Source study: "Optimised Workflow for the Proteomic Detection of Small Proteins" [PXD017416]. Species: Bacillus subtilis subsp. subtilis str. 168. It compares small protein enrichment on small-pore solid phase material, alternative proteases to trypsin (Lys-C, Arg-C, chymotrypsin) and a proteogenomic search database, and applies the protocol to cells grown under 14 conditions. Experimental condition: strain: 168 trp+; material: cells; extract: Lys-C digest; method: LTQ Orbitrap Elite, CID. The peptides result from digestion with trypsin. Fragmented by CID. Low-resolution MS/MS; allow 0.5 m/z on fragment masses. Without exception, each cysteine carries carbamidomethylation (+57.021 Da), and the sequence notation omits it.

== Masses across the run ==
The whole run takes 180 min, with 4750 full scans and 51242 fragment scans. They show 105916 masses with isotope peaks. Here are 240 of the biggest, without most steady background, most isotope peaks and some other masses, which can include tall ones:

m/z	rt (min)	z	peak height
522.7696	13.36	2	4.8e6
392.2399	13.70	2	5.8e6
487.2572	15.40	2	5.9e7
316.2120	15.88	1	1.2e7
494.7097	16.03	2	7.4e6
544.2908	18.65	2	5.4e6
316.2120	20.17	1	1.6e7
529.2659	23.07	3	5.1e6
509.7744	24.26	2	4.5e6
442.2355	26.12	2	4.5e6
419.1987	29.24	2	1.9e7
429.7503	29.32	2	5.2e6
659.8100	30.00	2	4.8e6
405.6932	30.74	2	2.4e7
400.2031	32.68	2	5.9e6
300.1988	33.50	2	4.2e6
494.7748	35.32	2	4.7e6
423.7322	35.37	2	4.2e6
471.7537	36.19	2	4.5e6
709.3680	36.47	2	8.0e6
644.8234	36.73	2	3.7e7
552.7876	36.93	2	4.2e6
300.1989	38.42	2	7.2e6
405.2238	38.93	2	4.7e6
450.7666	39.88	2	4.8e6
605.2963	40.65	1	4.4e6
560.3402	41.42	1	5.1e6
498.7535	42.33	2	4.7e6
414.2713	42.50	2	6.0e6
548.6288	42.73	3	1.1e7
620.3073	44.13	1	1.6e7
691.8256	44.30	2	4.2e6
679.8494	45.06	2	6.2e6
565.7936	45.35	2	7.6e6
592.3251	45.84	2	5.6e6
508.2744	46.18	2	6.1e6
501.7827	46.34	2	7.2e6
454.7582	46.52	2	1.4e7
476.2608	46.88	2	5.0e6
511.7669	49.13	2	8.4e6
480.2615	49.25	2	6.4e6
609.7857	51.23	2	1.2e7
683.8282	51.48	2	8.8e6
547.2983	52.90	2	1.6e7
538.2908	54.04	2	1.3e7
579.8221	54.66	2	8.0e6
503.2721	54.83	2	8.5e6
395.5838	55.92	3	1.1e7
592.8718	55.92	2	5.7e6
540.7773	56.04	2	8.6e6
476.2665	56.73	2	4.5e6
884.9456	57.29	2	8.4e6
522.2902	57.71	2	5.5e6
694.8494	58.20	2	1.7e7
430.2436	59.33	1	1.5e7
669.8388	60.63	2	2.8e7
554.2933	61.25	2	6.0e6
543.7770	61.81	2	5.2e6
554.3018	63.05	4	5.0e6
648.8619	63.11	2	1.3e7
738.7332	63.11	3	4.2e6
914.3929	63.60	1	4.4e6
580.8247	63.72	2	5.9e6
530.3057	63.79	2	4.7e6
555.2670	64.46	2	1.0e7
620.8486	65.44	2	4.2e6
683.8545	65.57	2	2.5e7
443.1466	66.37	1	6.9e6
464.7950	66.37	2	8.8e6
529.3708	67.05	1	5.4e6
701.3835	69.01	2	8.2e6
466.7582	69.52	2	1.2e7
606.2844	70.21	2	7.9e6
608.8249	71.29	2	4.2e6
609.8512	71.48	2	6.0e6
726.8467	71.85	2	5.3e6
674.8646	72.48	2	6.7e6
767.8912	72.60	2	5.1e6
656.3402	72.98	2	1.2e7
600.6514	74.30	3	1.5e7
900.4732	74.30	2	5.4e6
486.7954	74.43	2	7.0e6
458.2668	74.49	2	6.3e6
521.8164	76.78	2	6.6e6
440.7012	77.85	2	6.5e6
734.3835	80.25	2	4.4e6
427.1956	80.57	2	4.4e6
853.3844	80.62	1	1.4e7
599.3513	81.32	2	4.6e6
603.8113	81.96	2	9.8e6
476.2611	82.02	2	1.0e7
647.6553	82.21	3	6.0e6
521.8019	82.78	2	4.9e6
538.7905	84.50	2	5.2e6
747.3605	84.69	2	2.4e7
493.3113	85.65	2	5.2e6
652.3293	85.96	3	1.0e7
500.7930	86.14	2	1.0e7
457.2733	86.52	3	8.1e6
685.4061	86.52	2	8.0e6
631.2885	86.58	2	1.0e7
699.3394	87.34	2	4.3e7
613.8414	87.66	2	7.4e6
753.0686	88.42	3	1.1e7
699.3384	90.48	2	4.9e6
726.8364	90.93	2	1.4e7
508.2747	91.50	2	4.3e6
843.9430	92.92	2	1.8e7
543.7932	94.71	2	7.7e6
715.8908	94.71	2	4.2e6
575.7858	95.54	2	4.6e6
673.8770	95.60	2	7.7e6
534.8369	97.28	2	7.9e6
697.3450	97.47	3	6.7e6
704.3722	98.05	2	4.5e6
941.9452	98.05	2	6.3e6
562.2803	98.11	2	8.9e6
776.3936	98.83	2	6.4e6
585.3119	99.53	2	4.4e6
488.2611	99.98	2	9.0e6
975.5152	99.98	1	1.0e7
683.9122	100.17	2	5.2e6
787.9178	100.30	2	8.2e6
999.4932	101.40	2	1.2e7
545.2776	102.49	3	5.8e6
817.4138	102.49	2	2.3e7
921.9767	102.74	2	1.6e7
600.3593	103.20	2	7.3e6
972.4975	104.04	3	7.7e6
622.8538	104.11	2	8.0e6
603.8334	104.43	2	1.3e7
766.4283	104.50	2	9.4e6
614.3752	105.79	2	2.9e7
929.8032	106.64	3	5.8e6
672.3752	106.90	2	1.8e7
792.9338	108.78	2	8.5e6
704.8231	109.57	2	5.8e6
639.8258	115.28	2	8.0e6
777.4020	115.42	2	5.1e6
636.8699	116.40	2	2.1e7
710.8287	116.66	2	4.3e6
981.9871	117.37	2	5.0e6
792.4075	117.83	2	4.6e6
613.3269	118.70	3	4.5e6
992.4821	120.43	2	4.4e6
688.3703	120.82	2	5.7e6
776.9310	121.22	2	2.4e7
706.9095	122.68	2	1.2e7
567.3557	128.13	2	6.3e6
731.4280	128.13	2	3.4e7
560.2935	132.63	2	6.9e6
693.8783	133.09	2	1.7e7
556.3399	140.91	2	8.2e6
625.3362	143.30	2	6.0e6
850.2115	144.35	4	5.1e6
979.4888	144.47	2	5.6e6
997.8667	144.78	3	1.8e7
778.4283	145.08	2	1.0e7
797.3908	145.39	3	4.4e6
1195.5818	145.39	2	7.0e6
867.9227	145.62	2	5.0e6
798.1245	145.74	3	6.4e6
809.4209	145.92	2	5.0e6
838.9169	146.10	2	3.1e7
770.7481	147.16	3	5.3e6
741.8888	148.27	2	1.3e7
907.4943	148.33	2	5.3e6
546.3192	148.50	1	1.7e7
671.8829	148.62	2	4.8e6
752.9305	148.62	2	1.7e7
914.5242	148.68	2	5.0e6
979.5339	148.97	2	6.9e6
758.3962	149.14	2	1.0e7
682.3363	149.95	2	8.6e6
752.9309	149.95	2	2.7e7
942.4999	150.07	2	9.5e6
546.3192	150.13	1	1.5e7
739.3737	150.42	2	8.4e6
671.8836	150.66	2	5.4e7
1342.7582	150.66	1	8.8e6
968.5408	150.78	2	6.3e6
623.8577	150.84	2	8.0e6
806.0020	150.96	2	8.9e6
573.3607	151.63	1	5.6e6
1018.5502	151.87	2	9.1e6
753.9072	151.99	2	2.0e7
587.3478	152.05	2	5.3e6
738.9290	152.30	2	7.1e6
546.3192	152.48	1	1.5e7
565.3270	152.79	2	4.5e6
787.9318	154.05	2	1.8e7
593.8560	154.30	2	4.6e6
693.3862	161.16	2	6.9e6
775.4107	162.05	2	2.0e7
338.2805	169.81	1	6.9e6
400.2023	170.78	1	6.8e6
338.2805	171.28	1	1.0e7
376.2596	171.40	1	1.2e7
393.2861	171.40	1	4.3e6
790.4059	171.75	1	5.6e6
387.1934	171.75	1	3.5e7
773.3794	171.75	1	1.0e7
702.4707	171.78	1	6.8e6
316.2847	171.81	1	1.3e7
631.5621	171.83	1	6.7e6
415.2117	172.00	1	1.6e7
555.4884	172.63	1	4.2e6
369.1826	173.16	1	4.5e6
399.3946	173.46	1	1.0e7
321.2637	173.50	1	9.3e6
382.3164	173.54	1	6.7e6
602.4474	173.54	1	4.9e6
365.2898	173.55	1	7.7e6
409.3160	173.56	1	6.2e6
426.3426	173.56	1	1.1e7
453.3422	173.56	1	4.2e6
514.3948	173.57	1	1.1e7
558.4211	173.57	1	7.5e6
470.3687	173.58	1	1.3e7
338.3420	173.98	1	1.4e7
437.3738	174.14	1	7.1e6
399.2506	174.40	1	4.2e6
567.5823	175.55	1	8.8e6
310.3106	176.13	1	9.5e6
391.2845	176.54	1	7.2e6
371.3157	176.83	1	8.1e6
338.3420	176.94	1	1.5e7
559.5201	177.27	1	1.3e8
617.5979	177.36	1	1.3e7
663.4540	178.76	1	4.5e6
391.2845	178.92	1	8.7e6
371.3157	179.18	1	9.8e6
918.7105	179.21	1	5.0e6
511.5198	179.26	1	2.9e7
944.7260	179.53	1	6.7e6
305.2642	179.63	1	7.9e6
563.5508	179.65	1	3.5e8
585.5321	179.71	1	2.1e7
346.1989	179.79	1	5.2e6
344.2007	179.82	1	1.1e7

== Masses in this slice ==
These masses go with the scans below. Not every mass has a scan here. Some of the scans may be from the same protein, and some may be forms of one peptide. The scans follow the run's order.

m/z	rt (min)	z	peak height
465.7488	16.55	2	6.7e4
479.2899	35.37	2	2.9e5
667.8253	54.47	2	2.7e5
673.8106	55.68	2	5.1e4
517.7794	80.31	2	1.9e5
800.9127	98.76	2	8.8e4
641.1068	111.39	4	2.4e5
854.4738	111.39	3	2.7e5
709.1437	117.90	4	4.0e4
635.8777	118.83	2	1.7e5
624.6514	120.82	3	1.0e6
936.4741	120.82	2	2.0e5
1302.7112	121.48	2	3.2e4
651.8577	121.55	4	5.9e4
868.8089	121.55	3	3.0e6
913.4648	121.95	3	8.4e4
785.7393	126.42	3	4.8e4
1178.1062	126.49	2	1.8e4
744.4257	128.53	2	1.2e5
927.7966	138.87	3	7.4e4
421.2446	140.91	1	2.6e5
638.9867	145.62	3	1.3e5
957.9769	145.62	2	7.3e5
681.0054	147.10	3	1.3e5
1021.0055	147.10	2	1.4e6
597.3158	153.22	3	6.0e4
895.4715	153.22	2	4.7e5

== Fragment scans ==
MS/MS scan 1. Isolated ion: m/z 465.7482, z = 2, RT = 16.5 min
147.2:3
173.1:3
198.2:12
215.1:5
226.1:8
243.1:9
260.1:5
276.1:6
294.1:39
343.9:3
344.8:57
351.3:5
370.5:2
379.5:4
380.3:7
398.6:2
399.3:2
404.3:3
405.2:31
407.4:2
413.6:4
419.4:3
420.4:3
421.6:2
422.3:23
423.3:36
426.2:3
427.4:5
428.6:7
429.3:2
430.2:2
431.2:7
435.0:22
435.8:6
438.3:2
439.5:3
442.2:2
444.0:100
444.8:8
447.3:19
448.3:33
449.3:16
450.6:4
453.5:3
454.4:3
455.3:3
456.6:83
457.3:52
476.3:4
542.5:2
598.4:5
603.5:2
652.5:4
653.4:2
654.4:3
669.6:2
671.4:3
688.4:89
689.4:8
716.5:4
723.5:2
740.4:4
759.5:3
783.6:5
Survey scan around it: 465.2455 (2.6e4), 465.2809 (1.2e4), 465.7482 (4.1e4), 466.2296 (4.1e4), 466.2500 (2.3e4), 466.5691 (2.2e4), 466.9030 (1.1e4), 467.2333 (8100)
Peak identities: 147.2 -> y1 +K; 260.1 -> y2 +I; 476.3 -> y4 +SE; 688.4 -> y6 +PD; 344.8 -> y6^2; 759.5 -> y7 +A; 243.1 -> b2 +K[+43.0058]A; 226.1 -> b2-NH3; 215.1 -> a2; 456.6 -> precursor-H2O^2; 689.4 -> y6 M+1
Suggested sequence: K[+43.0058]APDSEIK
Probability: 0.80
Runners-up: [+43.0058]-KAPDSEIK [0.05]
From: Phosphate acetyltransferase (pta, P39646)

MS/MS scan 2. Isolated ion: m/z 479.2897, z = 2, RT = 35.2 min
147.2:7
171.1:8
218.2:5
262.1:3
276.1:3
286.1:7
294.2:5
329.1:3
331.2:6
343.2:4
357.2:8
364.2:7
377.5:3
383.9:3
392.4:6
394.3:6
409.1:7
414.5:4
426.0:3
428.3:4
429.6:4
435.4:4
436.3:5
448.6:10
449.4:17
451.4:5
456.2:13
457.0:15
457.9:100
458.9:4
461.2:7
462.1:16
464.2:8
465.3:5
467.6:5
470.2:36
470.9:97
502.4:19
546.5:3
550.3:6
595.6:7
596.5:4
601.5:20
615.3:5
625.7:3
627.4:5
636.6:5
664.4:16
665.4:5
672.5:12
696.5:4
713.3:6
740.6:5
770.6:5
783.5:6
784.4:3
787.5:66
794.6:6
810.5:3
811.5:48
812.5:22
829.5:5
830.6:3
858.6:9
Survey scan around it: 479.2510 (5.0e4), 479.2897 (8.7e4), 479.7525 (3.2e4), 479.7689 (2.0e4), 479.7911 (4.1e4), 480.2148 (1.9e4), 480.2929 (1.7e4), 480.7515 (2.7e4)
Peak identities: 147.2 -> y1 +K; 218.2 -> y2 +A; 331.2 -> y3 +I; 502.4 -> y4 +K[+43.0058]; 601.5 -> y5 +V; 672.5 -> y6 +A; 787.5 -> y7 +D; 858.6 -> y8 +A; 171.1 -> b2 +VA; 286.1 -> b3 +D; 357.2 -> b4 +A; 456.2 -> b5 +V; 627.4 -> b6 +K[+43.0058]; 740.6 -> b7 +I; 811.5 -> b8 +A; 770.6 -> y7-NH3; 794.6 -> b8-NH3; 428.3 -> a5; 783.5 -> a8; 470.2 -> precursor-H2O^2; 812.5 -> b8 M+1
Suggested sequence: VADAVK[+43.0058]IAK
Probability: 0.90
From: Phosphate acetyltransferase (pta, P39646)

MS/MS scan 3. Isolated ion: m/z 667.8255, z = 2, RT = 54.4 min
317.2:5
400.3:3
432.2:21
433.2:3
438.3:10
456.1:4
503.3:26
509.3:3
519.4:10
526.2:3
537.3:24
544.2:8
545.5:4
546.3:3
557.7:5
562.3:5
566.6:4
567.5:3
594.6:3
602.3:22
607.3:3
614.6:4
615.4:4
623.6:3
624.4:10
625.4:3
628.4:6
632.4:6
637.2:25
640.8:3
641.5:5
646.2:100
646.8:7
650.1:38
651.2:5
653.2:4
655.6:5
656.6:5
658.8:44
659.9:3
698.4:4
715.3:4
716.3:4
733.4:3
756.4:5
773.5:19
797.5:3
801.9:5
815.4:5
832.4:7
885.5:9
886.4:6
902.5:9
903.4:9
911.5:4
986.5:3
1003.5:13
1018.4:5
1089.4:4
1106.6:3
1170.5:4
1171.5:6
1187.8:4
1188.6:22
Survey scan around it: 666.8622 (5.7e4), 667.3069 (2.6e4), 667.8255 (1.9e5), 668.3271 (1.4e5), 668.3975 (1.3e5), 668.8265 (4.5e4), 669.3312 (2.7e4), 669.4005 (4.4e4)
Peak identities: 317.2 -> y3 +AVK; 432.2 -> y4 +D; 503.3 -> y5 +A; 602.3 -> y6 +V; 773.5 -> y7 +K[+43.0058]; 902.5 -> y8 +E; 1003.5 -> y9 +T; 624.4 -> y11^2 +DE; 433.2 -> b4; 562.3 -> b5 +E; 733.4 -> b6 +K[+43.0058]; 832.4 -> b7 +V; 903.4 -> b8 +A; 1018.4 -> b9 +D; 1089.4 -> b10 +A; 1188.6 -> b11 +V; 756.4 -> y7-NH3; 986.5 -> y9-NH3; 544.2 -> b5-H2O; 715.3 -> b6-H2O; 815.4 -> b7-NH3; 1170.5 -> b11-H2O; 1171.5 -> b11-NH3; 885.5 -> y8-NH3 or b8-H2O; 658.8 -> precursor-H2O^2
Suggested sequence: SDETEK[+43.0058]VADAVK
Probability: 0.90
From: Phosphate acetyltransferase (pta, P39646)

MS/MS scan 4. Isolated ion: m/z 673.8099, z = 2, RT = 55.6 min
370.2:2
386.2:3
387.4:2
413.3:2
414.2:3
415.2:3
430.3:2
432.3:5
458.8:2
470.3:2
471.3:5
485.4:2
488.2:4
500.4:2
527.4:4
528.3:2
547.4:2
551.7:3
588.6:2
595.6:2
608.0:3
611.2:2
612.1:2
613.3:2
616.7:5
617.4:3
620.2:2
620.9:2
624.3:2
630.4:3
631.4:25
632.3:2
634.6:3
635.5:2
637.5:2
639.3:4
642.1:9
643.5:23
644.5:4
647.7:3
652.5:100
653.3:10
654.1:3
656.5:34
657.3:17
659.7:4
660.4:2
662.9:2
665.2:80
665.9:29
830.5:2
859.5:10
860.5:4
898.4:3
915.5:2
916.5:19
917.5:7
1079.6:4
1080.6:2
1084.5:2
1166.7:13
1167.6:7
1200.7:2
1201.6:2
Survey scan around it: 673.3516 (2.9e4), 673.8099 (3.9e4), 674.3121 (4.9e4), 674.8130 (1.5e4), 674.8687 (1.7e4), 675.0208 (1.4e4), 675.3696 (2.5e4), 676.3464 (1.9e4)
Peak identities: 432.3 -> y3 +WVK; 547.4 -> y4 +D; 859.5 -> y7 +PSQ; 430.3 -> y7^2; 916.5 -> y8 +G; 1079.6 -> y9 +Y; 1166.7 -> y10 +S; 488.2 -> b4; 915.5 -> b8; 1200.7 -> b10 +WV; 415.2 -> y3-NH3; 413.3 -> b3-H2O; 470.3 -> b4-H2O; 1084.5 -> b9-NH3; 665.2 -> precursor-H2O^2; 860.5 -> y7 M+1; 917.5 -> y8 M+1; 1080.6 -> y9 M+1; 1167.6 -> y10 M+1; 1201.6 -> b10 M+1
Suggested sequence: [+43.0058]-HSYGPSQDWVK
Probability: 0.90
From: GTP pyrophosphokinase (relA, O54408)

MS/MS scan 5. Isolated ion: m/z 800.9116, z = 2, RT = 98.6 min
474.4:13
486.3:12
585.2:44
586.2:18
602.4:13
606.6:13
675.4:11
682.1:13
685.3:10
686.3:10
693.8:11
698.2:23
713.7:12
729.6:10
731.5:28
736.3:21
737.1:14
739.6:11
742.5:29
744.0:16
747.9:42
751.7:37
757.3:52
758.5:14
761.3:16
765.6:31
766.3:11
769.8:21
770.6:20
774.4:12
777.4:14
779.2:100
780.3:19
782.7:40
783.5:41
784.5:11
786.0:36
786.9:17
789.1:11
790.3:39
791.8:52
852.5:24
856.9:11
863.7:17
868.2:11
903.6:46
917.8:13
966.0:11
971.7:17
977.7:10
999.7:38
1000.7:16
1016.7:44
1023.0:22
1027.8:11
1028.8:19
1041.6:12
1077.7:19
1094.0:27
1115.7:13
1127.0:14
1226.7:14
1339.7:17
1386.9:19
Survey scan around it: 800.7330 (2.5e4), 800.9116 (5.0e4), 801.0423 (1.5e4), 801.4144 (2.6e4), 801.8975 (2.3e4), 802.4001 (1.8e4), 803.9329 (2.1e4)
Peak identities: 474.4 -> y4; 602.4 -> y5 +Q; 731.5 -> y6 +E; 903.6 -> y8 +TA; 1016.7 -> y9 +L; 1115.7 -> y10 +V; 744.0 -> y13^2 +NEQ; 486.3 -> b4; 585.2 -> b5 +V; 999.7 -> b9; 1226.7 -> b11 +QV; 1339.7 -> b12 +I; 852.5 -> b8-H2O; 791.8 -> precursor-H2O^2; 586.2 -> b5 M+1; 1000.7 -> b9 M+1
Suggested sequence: [+43.0058]-ANEQVLTAEQVIDK
Probability: 0.80
Runners-up: none of these [0.20]
From: GTP pyrophosphokinase (relA, O54408), if the peptide is right

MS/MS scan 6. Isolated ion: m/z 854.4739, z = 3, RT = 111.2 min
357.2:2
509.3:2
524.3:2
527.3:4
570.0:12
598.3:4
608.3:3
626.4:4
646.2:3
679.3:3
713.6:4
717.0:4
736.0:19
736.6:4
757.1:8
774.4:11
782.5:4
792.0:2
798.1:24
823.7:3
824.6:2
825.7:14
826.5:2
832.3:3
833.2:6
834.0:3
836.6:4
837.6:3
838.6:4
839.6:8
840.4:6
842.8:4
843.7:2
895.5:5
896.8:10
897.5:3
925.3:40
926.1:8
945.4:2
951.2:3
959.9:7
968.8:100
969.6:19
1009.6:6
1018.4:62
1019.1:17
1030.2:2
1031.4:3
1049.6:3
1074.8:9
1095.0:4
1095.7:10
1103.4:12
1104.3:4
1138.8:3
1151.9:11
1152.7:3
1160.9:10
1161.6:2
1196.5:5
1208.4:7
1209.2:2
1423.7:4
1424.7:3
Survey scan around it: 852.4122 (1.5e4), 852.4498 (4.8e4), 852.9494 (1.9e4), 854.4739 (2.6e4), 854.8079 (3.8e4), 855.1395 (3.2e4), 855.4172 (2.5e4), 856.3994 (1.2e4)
Peak identities: 782.5 -> y7; 1138.8 -> y10 +TVR; 570.0 -> y10^2; 757.1 -> y14^2; 825.7 -> y15^2 +H; 896.8 -> y17^2 +AA; 925.3 -> y18^2 +G; 968.8 -> y19^2 +S; 1018.4 -> y20^2 +V; 1074.8 -> y21^2 +L; 1103.4 -> y22^2 +G; 736.0 -> y22^3; 1160.9 -> y23^2 +D; 774.4 -> y23^3; 798.1 -> y24^3 +A; 357.2 -> b4; 527.3 -> b6 +GL; 626.4 -> b7 +V; 1049.6 -> b12; 1423.7 -> b16; 1208.4 -> b25^2; 509.3 -> b6-H2O; 608.3 -> b7-H2O; 1151.9 -> b24^2 or y23-H2O^2; 1424.7 -> b16 M+1
Suggested sequence: GLADGLVSGAAHSTADTVRPALQIIK
Probability: 0.99
From: Phosphate acetyltransferase (pta, P39646)

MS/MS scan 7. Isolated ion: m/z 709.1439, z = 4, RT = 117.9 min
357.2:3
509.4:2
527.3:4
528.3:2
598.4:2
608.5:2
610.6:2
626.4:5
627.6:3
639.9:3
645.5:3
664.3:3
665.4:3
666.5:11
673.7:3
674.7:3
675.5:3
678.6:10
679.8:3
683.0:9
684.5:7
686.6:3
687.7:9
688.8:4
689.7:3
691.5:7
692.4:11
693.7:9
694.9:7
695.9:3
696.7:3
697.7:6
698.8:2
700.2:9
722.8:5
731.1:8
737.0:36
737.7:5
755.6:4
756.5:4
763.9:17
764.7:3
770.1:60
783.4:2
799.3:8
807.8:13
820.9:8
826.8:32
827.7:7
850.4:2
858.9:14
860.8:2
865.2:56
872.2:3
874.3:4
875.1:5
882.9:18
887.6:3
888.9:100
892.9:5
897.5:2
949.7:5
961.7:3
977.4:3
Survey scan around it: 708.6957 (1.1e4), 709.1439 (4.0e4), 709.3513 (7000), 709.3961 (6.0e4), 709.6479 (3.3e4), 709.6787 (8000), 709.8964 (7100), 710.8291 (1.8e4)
Compared with scan 6, this peptide measures about 272.15 Da heavier. The peaks in common include that scan's b4, b6 and b7. Moved by the same mass, divided by the ion's charge: scan 6's y22^3 to 826.8 (y24^3 here), y23^3 to 865.2 (y25^3 here), y24^3 to 888.9 (y26^3 here).
Peak identities: 645.5 -> y5; 737.0 -> y21^3; 807.8 -> y23^3 +LV; 826.8 -> y24^3 +G; 865.2 -> y25^3 +D; 888.9 -> y26^3 +A; 357.2 -> b4; 527.3 -> b6 +GL; 626.4 -> b7 +V; 687.7 -> b22^3; 763.9 -> y13^2 or y22-H2O^3; 770.1 -> y22^3 or b9
Suggested sequence: GLADGLVSGAAHSTADTVRPALQIIK[+43.0058]TK
Probability: 0.65
Runners-up: GLADGLVSGAAHSTADTVRPALQIIKTK[+43.0058] [0.05]; none of these [0.30]
From: Phosphate acetyltransferase (pta, P39646), if the peptide is right

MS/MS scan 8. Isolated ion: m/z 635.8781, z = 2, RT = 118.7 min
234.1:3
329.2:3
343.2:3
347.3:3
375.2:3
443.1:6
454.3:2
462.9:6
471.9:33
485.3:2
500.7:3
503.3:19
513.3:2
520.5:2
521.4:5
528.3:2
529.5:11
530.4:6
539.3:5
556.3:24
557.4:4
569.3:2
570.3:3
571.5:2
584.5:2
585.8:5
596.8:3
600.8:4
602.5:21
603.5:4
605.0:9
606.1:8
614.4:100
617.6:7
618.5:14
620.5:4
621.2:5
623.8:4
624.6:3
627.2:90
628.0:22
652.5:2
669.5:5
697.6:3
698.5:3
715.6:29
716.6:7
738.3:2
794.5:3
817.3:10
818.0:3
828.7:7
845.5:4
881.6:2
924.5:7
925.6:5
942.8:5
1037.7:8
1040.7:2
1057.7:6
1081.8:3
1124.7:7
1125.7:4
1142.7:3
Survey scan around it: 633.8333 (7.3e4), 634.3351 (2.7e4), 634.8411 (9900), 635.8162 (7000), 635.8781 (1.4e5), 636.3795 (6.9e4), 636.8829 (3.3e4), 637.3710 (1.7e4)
Peak identities: 347.3 -> y3 +LSK; 503.3 -> y4 +R; 602.5 -> y5 +V; 715.6 -> y6 +L; 828.7 -> y7 +L; 942.8 -> y8 +N; 471.9 -> y8^2; 1057.7 -> y9 +D; 529.5 -> y9^2; 329.2 -> b3 +[+43.0058]-GID; 556.3 -> b5 +NL; 669.5 -> b6 +L; 924.5 -> b8 +VR; 1037.7 -> b9 +L; 1124.7 -> b10 +S; 485.3 -> y4-H2O; 584.5 -> y5-H2O; 697.6 -> y6-H2O; 1040.7 -> y9-NH3; 539.3 -> b5-NH3; 652.5 -> b6-NH3; 528.3 -> a5; 627.2 -> precursor-H2O^2; 557.4 -> b5 M+1; 603.5 -> y5 M+1; 716.6 -> y6 M+1; 1125.7 -> b10 M+1
Suggested sequence: [+43.0058]-GIDNLLVRLSK
Probability: 0.90
From: GTP pyrophosphokinase (relA, O54408)

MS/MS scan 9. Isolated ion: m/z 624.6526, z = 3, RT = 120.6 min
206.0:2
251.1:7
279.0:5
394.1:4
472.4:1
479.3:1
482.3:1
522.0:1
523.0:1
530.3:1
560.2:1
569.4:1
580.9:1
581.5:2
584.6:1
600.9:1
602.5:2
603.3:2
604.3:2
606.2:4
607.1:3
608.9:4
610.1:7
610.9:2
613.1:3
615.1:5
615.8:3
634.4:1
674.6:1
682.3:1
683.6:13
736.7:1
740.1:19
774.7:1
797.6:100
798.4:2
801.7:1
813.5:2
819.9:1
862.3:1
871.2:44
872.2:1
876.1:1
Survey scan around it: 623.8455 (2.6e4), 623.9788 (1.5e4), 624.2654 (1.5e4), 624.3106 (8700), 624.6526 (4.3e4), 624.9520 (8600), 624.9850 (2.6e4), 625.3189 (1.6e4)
Peak identities: 683.6 -> y12^2; 740.1 -> y13^2 +I; 797.6 -> y14^2 +D; 871.2 -> y15^2 +F; 279.0 -> b2 +MF; 394.1 -> b3 +D; 610.1 -> y11-H2O^2; 251.1 -> a2
Suggested sequence: MFDIEPRVAMLSFSTK
Probability: 0.99
From: Phosphate acetyltransferase (pta, P39646)

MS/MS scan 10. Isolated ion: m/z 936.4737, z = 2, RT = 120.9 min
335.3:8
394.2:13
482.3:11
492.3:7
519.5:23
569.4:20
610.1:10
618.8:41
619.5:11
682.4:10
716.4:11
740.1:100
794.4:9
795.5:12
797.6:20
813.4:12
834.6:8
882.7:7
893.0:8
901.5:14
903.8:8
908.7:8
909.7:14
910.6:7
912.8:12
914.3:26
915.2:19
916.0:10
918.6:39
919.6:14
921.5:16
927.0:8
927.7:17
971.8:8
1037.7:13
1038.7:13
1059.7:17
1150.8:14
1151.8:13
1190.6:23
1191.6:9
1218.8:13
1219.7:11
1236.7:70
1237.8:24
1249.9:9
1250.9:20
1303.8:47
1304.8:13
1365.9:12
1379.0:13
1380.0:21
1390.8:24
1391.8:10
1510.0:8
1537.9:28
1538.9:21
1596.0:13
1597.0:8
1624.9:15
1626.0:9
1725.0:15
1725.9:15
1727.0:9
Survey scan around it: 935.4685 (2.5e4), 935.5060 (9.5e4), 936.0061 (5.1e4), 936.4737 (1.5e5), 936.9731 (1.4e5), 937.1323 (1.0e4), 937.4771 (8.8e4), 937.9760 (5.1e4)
The same neutral mass as scan 9, in a different charge state and at about the same time. The peaks in common include that scan's b3, y13^2 and y14^2.
Peak identities: 335.3 -> y3 +STK; 482.3 -> y4 +F; 569.4 -> y5 +S; 682.4 -> y6 +L; 813.4 -> y7 +M; 492.3 -> y9^2 +VA; 1236.7 -> y11 +PR; 618.8 -> y11^2; 1365.9 -> y12 +E; 740.1 -> y13^2 +I; 797.6 -> y14^2 +D; 394.2 -> b3 +MFD; 1059.7 -> b9; 1190.6 -> b10 +M; 1303.8 -> b11 +L; 1390.8 -> b12 +S; 1537.9 -> b13 +F; 1624.9 -> b14 +S; 1725.9 -> b15 +T; 795.5 -> y7-H2O; 1218.8 -> y11-H2O; 610.1 -> y11-H2O^2; 927.7 -> precursor-H2O^2; 1191.6 -> b10 M+1; 1219.7 -> y11-H2O M+1; 1237.8 -> y11 M+1; 1304.8 -> b11 M+1; 1391.8 -> b12 M+1; 1538.9 -> b13 M+1; 1626.0 -> b14 M+1; 1727.0 -> b15 M+1
Suggested sequence: MFDIEPRVAMLSFSTK
Probability: 0.99
From: Phosphate acetyltransferase (pta, P39646)

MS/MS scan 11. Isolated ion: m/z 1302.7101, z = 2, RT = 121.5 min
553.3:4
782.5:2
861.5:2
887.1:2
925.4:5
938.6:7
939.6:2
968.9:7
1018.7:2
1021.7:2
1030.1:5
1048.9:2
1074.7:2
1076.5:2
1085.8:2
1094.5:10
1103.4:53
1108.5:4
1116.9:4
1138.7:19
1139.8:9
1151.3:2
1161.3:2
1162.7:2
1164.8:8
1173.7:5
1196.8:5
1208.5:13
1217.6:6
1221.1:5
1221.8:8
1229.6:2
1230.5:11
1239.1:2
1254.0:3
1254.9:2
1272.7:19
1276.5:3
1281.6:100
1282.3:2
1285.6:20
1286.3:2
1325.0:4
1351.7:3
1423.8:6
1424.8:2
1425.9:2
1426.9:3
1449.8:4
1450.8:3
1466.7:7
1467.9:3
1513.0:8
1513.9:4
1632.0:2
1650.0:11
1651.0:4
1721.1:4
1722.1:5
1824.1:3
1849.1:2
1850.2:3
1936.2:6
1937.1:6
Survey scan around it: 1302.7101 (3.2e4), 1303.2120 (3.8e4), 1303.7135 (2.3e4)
Peak identities: 782.5 -> y7; 938.6 -> y8 +R; 1138.7 -> y10 +TV; 1254.0 -> y11 +D; 1325.0 -> y12 +A; 1425.9 -> y13 +T; 1513.0 -> y14 +S; 1650.0 -> y15 +H; 1721.1 -> y16 +A; 1849.1 -> y18 +GA; 1936.2 -> y19 +S; 1103.4 -> y22^2 +GLV; 1351.7 -> b15; 1466.7 -> b16 +D; 1632.0 -> y15-H2O; 1094.5 -> y22-H2O^2 or y22-NH3^2; 939.6 -> y8 M+1; 1139.8 -> y10 M+1; 1254.9 -> y11 M+1; 1426.9 -> y13 M+1; 1513.9 -> y14 M+1; 1651.0 -> y15 M+1; 1850.2 -> y18 M+1; 1937.1 -> y19 M+1
Suggested sequence: [+43.0058]-GLADGLVSGAAHSTADTVRPALQIIK
Probability: 0.40
Runners-up: none of these [0.60]
From: Phosphate acetyltransferase (pta, P39646), if the peptide is right

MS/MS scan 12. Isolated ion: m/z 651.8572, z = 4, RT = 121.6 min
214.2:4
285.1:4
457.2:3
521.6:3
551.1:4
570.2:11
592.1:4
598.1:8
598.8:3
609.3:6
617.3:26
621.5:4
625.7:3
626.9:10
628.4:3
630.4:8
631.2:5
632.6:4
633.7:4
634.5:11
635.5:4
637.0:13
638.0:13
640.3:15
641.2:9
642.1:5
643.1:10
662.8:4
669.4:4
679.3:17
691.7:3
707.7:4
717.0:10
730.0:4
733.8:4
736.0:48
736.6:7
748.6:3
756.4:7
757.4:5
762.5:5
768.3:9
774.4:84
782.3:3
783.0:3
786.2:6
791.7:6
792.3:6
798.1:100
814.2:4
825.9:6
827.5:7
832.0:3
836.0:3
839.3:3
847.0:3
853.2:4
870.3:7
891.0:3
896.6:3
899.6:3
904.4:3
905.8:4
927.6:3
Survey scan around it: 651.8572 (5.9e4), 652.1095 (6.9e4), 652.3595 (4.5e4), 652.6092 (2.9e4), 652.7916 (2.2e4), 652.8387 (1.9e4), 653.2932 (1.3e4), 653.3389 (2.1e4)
Compared with scan 6, the neutral mass is about 43.00 Da heavier. Recurring here: scan 6's y17^2, y22^3, y23^3 and y24^3. Moved by the same mass: scan 6's b7 to 669.4.
Peak identities: 896.6 -> y17^2; 617.3 -> y18^3 +G; 679.3 -> y20^3 +VS; 717.0 -> y21^3 +L; 736.0 -> y22^3 +G; 774.4 -> y23^3 +D; 798.1 -> y24^3 +A; 214.2 -> b2 +[+43.0058]-GL; 285.1 -> b3 +A; 457.2 -> b5 +DG; 669.4 -> b7 +LV; 756.4 -> b8 +S; 768.3 -> y23-H2O^3; 570.2 -> b6 or y10^2
Suggested sequence: [+43.0058]-GLADGLVSGAAHSTADTVRPALQIIK
Probability: 0.85
Runners-up: none of these [0.15]
From: Phosphate acetyltransferase (pta, P39646)

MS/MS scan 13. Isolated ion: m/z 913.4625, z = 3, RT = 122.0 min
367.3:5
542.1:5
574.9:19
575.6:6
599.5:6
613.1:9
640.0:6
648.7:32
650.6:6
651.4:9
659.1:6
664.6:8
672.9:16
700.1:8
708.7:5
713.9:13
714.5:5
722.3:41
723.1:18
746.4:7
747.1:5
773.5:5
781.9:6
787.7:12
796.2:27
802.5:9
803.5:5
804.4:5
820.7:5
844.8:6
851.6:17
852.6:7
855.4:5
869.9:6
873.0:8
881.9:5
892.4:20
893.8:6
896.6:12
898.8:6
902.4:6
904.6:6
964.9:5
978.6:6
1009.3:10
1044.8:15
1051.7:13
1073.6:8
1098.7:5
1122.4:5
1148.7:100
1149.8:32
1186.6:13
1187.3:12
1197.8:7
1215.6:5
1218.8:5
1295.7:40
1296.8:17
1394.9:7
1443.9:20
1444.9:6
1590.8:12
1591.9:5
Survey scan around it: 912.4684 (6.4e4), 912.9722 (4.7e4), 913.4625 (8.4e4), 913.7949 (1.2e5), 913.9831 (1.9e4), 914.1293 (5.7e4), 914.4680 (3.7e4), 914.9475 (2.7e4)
Peak identities: 367.3 -> y3 +GYK; 651.4 -> y6 +GNI; 722.3 -> y7 +A; 851.6 -> y8 +E; 1051.7 -> y10 +SL; 1148.7 -> y11 +P; 574.9 -> y11^2; 1295.7 -> y12 +F; 648.7 -> y12^2; 1394.9 -> y13 +V; 1098.7 -> b11; 1197.8 -> b12 +V; 599.5 -> b12^2; 672.9 -> b13^2 +F; 1443.9 -> b14 +V; 1590.8 -> b15 +F; 796.2 -> b15^2; 844.8 -> b16^2 +P; 1009.3 -> b19^2 +SLE; 1044.8 -> b20^2 +A; 1186.6 -> b23^2 +GNI; 904.6 -> y17-H2O^2; 896.6 -> b9-NH3; 723.1 -> y7 M+1; 852.6 -> y8 M+1; 1149.8 -> y11 M+1; 1444.9 -> b14 M+1; 1591.9 -> b15 M+1
Suggested sequence: APDSEIKGDANVFVFPSLEAGNIGYK
Probability: 0.99
From: Phosphate acetyltransferase (pta, P39646)

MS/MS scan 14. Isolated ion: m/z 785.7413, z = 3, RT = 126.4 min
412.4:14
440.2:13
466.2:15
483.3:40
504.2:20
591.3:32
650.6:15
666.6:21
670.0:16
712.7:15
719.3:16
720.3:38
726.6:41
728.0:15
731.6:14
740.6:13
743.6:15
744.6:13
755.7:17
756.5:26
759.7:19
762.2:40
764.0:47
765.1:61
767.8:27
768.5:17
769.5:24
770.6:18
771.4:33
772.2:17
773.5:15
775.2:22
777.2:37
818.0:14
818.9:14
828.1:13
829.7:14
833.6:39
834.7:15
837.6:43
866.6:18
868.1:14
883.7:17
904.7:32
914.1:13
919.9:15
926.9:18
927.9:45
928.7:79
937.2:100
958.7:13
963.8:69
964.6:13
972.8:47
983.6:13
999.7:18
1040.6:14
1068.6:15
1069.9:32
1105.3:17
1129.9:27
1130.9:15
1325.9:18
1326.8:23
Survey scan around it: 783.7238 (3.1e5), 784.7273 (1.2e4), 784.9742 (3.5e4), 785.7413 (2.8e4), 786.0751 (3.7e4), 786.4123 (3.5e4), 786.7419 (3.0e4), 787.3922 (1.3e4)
Peak identities: 504.2 -> y5; 591.3 -> y6 +S; 720.3 -> y7 +E; 833.6 -> y8 +I; 937.2 -> y18^2; 972.8 -> y19^2 +A; 412.4 -> b4; 483.3 -> b5 +A; 670.0 -> b13^2; 726.6 -> b14^2 +I; 762.2 -> b15^2 +A; 1069.9 -> b21^2; 1105.3 -> b22^2 +A; 834.7 -> y8 M+1
Suggested sequence: AINIAPDSQDLAEIAIESANTAK
Probability: 0.90
From: Phosphate acetyltransferase (pta, P39646)

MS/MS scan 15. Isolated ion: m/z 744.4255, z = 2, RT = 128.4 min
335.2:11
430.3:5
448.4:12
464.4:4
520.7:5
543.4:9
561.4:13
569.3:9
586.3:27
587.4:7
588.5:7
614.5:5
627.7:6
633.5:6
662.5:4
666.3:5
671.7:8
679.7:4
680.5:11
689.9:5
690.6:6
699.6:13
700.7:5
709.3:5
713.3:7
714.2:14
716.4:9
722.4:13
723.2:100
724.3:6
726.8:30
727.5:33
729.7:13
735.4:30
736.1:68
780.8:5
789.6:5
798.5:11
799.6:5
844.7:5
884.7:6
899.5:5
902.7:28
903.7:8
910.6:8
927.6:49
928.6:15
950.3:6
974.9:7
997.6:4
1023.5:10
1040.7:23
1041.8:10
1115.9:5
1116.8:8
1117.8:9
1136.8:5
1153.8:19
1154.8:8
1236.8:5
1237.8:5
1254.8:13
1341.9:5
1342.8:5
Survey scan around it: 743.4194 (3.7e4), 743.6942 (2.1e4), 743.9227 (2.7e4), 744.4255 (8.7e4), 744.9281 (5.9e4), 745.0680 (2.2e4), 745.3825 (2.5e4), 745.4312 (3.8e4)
Peak identities: 335.2 -> y3 +TSK; 448.4 -> y4 +L; 561.4 -> y5 +I; 690.6 -> y6 +E; 789.6 -> y7 +V; 902.7 -> y8 +I; 588.5 -> y11^2 +TGD; 586.3 -> b5; 798.5 -> b7 +IV; 927.6 -> b8 +E; 1040.7 -> b9 +I; 1153.8 -> b10 +L; 1254.8 -> b11 +T; 1341.9 -> b12 +S; 671.7 -> b12^2; 430.3 -> y4-H2O; 543.4 -> y5-H2O; 884.7 -> y8-H2O; 569.3 -> b5-NH3; 910.6 -> b8-NH3; 1136.8 -> b10-NH3; 1236.8 -> b11-H2O; 735.4 -> precursor-H2O^2; 587.4 -> b5 M+1; 799.6 -> b7 M+1; 903.7 -> y8 M+1; 928.6 -> b8 M+1; 1041.8 -> b9 M+1; 1154.8 -> b10 M+1; 1342.8 -> b12 M+1
Suggested sequence: [+43.0058]-LRTGDIVEILTSK
Probability: 0.85
Runners-up: none of these [0.15]
From: GTP pyrophosphokinase (relA, O54408)

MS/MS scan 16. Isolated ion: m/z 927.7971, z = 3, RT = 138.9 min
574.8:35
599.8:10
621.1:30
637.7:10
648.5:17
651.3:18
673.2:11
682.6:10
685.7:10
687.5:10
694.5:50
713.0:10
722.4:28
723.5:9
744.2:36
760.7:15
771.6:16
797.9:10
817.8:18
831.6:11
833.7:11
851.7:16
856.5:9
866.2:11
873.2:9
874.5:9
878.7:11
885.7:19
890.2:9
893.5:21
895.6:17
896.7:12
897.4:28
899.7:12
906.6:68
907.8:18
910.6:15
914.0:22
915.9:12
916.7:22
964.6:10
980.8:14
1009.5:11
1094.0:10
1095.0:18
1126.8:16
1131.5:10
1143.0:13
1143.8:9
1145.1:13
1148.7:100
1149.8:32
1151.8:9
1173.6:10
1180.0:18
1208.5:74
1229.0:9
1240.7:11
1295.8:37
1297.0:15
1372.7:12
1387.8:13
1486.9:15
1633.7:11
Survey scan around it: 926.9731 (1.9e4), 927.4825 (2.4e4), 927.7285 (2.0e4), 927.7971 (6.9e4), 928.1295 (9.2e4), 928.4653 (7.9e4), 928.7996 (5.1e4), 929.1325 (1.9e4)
Peak identities: none
Suggested sequence: no reliable match

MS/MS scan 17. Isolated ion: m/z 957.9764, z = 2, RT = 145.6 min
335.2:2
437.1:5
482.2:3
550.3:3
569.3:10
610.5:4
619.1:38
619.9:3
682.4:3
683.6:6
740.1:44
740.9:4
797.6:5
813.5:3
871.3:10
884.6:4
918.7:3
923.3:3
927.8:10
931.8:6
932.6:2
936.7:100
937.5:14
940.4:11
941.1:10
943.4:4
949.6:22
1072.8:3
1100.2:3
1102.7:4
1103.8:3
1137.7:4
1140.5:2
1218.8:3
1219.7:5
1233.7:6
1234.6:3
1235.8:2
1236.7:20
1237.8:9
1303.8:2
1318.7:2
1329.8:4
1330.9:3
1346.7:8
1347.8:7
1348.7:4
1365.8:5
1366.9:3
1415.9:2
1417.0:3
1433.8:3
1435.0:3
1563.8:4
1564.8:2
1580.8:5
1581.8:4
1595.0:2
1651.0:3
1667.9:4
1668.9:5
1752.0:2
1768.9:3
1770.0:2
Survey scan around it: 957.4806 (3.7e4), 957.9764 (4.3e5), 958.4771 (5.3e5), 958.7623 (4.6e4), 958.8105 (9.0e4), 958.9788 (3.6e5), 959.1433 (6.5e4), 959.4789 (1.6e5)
Against scan 9, the neutral mass is about 43.00 Da heavier. Recurring here: that scan's y12^2, y13^2, y14^2 and y15^2. Shifted by that mass: scan 9's b3 to 437.1.
Peak identities: 335.2 -> y3 +STK; 482.2 -> y4 +F; 569.3 -> y5 +S; 682.4 -> y6 +L; 813.5 -> y7 +M; 884.6 -> y8 +A; 1236.7 -> y11 +PRV; 619.1 -> y11^2; 1365.8 -> y12 +E; 683.6 -> y12^2; 740.1 -> y13^2 +I; 797.6 -> y14^2 +D; 871.3 -> y15^2 +F; 437.1 -> b3 +[+43.0058]-MFD; 550.3 -> b4 +I; 932.6 -> b7 +EPR; 1102.7 -> b9 +VA; 1233.7 -> b10 +M; 1346.7 -> b11 +L; 1433.8 -> b12 +S; 1580.8 -> b13 +F; 1667.9 -> b14 +S; 1768.9 -> b15 +T; 1218.8 -> y11-H2O; 1219.7 -> y11-NH3; 1329.8 -> b11-NH3; 1563.8 -> b13-NH3; 1752.0 -> b15-NH3; 1318.7 -> a11; 1103.8 -> b9 M+1; 1234.6 -> b10 M+1; 1237.8 -> y11 M+1; 1330.9 -> b11-NH3 M+1; 1366.9 -> y12 M+1; 1435.0 -> b12 M+1; 1564.8 -> b13-NH3 M+1; 1581.8 -> b13 M+1; 1668.9 -> b14 M+1; 1770.0 -> b15 M+1
Suggested sequence: [+43.0058]-MFDIEPRVAMLSFSTK
Probability: 0.90
From: Phosphate acetyltransferase (pta, P39646)

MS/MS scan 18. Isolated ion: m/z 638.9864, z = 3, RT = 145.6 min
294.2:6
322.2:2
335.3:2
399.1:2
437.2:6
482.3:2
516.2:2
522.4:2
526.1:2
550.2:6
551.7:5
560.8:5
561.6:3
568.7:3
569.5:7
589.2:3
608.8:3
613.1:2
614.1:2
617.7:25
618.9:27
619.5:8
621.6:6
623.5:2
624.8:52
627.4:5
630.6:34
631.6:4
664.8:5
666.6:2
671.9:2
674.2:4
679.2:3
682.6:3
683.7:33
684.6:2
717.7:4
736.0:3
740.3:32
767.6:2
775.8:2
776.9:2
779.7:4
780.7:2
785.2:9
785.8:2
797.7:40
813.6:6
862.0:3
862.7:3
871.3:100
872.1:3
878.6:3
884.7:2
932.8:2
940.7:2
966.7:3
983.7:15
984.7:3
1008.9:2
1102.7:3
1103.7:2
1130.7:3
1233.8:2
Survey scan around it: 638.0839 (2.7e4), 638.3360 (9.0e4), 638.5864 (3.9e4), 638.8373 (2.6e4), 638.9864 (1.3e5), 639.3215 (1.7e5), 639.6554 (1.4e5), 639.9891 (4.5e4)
The same neutral mass as scan 17, in a different charge state and at about the same time. The peaks in common include that scan's y6, y7, y8, y11^2, y12^2, y13^2, y14^2 and y15^2.
Peak identities: 482.3 -> y4; 569.5 -> y5 +S; 682.6 -> y6 +L; 813.6 -> y7 +M; 884.7 -> y8 +A; 983.7 -> y9 +V; 618.9 -> y11^2 +PR; 683.7 -> y12^2 +E; 740.3 -> y13^2 +I; 797.7 -> y14^2 +D; 871.3 -> y15^2 +F; 437.2 -> b3 +[+43.0058]-MFD; 1102.7 -> b9; 1233.8 -> b10 +M; 617.7 -> b10^2; 674.2 -> b11^2 +L; 717.7 -> b12^2 +S; 294.2 -> a2; 984.7 -> y9 M+1
Suggested sequence: [+43.0058]-MFDIEPRVAMLSFSTK
Probability: 0.85
Runners-up: none of these [0.15]
From: Phosphate acetyltransferase (pta, P39646)

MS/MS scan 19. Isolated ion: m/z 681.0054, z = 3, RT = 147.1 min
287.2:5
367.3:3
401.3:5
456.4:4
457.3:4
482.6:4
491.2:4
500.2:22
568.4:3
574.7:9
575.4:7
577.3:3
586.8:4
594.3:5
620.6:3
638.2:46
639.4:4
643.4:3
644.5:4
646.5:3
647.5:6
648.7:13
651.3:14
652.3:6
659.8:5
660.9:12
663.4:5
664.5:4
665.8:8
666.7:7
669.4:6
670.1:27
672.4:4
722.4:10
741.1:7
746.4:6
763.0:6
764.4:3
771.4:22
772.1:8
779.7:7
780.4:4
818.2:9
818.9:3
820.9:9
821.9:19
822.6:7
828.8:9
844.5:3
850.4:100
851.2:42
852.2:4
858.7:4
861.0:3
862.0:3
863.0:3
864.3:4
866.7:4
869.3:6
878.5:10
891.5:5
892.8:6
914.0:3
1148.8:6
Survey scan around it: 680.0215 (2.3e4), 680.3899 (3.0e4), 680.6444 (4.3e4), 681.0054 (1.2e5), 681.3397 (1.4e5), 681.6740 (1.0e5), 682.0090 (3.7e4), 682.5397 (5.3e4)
Compared with scan 13, this peptide measures about 697.37 Da lighter. Recurring here: scan 13's y3, y6, y7, y11^2 and y12^2. Moved by the same mass: that scan's b11 to 401.3 (b4 here), b12 to 500.2 (b5 here), b14 to 746.4 (b7 here).
Peak identities: 367.3 -> y3 +GYK; 594.3 -> y5 +NI; 651.3 -> y6 +G; 722.4 -> y7 +A; 574.7 -> y11^2; 648.7 -> y12^2 +F; 771.4 -> y14^2 +FV; 820.9 -> y15^2 +V; 878.5 -> y16^2 +N; 287.2 -> b3 +[+43.0058]-GDA; 401.3 -> b4 +N; 500.2 -> b5 +V; 746.4 -> b7 +FV; 577.3 -> y5-NH3; 828.8 -> b16-H2O^2; 652.3 -> y6 M+1
Suggested sequence: [+43.0058]-GDANVFVFPSLEAGNIGYK
Probability: 0.90
From: Phosphate acetyltransferase (pta, P39646)

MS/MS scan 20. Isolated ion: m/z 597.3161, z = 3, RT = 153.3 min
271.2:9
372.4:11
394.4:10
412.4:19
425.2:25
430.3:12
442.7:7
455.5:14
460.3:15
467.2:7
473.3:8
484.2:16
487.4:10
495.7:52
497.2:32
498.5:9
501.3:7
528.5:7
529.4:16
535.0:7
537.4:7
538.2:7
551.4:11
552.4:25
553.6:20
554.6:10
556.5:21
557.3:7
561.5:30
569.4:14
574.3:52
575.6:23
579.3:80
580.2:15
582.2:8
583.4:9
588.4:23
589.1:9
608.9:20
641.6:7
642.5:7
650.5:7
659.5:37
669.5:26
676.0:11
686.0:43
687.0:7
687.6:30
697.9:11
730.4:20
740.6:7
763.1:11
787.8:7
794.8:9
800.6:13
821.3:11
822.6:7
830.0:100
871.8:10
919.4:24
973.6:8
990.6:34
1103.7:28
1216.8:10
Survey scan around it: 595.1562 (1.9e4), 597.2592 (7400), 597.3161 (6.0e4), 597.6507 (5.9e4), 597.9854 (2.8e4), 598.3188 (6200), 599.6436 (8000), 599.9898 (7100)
Peak identities: 473.3 -> y5; 574.3 -> y6 +T; 687.6 -> y7 +I; 800.6 -> y8 +L; 871.8 -> y9 +A; 430.3 -> b4; 529.4 -> b5 +V; 919.4 -> b8 +YNL; 460.3 -> b8^2; 990.6 -> b9 +A; 495.7 -> b9^2; 1103.7 -> b10 +L; 552.4 -> b10^2; 1216.8 -> b11 +I; 608.9 -> b11^2; 659.5 -> b12^2 +T; 730.4 -> b14^2 +AA; 794.8 -> b15^2 +Q; 830.0 -> b16^2 +A; 455.5 -> y5-H2O; 556.5 -> y6-H2O; 669.5 -> y7-H2O; 973.6 -> b9-NH3; 650.5 -> b12-H2O^2; 686.0 -> b13-H2O^2; 821.3 -> b16-H2O^2; 501.3 -> a5
Suggested sequence: NAEDVYNLALITAAQAL
Probability: 0.90
From: Phosphate acetyltransferase (pta, P39646)

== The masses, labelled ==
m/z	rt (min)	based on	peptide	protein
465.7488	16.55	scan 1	K[+43.0058]APDSEIK (site uncertain)	pta
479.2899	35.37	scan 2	VADAVK[+43.0058]IAK	pta
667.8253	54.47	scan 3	SDETEK[+43.0058]VADAVK	pta
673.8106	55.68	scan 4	[+43.0058]-HSYGPSQDWVK	relA
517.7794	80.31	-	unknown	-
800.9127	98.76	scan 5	[+43.0058]-ANEQVLTAEQVIDK (uncertain)	relA, if the peptide is right
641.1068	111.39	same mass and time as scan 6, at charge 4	GLADGLVSGAAHSTADTVRPALQIIK	pta
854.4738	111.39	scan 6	GLADGLVSGAAHSTADTVRPALQIIK	pta
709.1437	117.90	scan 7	GLADGLVSGAAHSTADTVRPALQIIK[+43.0058]TK (uncertain)	pta, if the peptide is right
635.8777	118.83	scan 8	[+43.0058]-GIDNLLVRLSK	relA
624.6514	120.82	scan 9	MFDIEPRVAMLSFSTK	pta
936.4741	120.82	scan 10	MFDIEPRVAMLSFSTK	pta
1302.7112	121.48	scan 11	[+43.0058]-GLADGLVSGAAHSTADTVRPALQIIK (only a guess)	pta, if the peptide is right
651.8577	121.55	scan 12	[+43.0058]-GLADGLVSGAAHSTADTVRPALQIIK	pta
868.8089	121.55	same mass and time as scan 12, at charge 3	[+43.0058]-GLADGLVSGAAHSTADTVRPALQIIK	pta
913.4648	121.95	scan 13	APDSEIKGDANVFVFPSLEAGNIGYK	pta
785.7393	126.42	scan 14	AINIAPDSQDLAEIAIESANTAK	pta
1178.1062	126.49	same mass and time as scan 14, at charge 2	AINIAPDSQDLAEIAIESANTAK	pta
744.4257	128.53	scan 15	[+43.0058]-LRTGDIVEILTSK	relA
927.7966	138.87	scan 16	unknown	-
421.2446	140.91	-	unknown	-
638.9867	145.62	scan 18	[+43.0058]-MFDIEPRVAMLSFSTK	pta
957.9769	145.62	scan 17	[+43.0058]-MFDIEPRVAMLSFSTK	pta
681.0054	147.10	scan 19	[+43.0058]-GDANVFVFPSLEAGNIGYK	pta
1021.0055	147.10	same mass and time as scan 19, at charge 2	[+43.0058]-GDANVFVFPSLEAGNIGYK	pta
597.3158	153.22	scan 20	NAEDVYNLALITAAQAL	pta
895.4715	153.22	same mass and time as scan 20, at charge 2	NAEDVYNLALITAAQAL	pta

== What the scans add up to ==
- Scans 1, 2, 3, 6, 9, 10, 12, 13, 14, 17, 18, 19 and 20: 9 peptides of Phosphate acetyltransferase (pta, P39646). These scans cover residues 116-141, 168-206, 211-225, 251-277 and 307-323 of its 323 residues. Scans 7 and 11 may belong here too.
- Scans 4, 8 and 15: 3 peptides of GTP pyrophosphokinase (relA, O54408). These scans cover residues 443-466 and 591-601 of its 734 residues. Scan 5 may belong here too.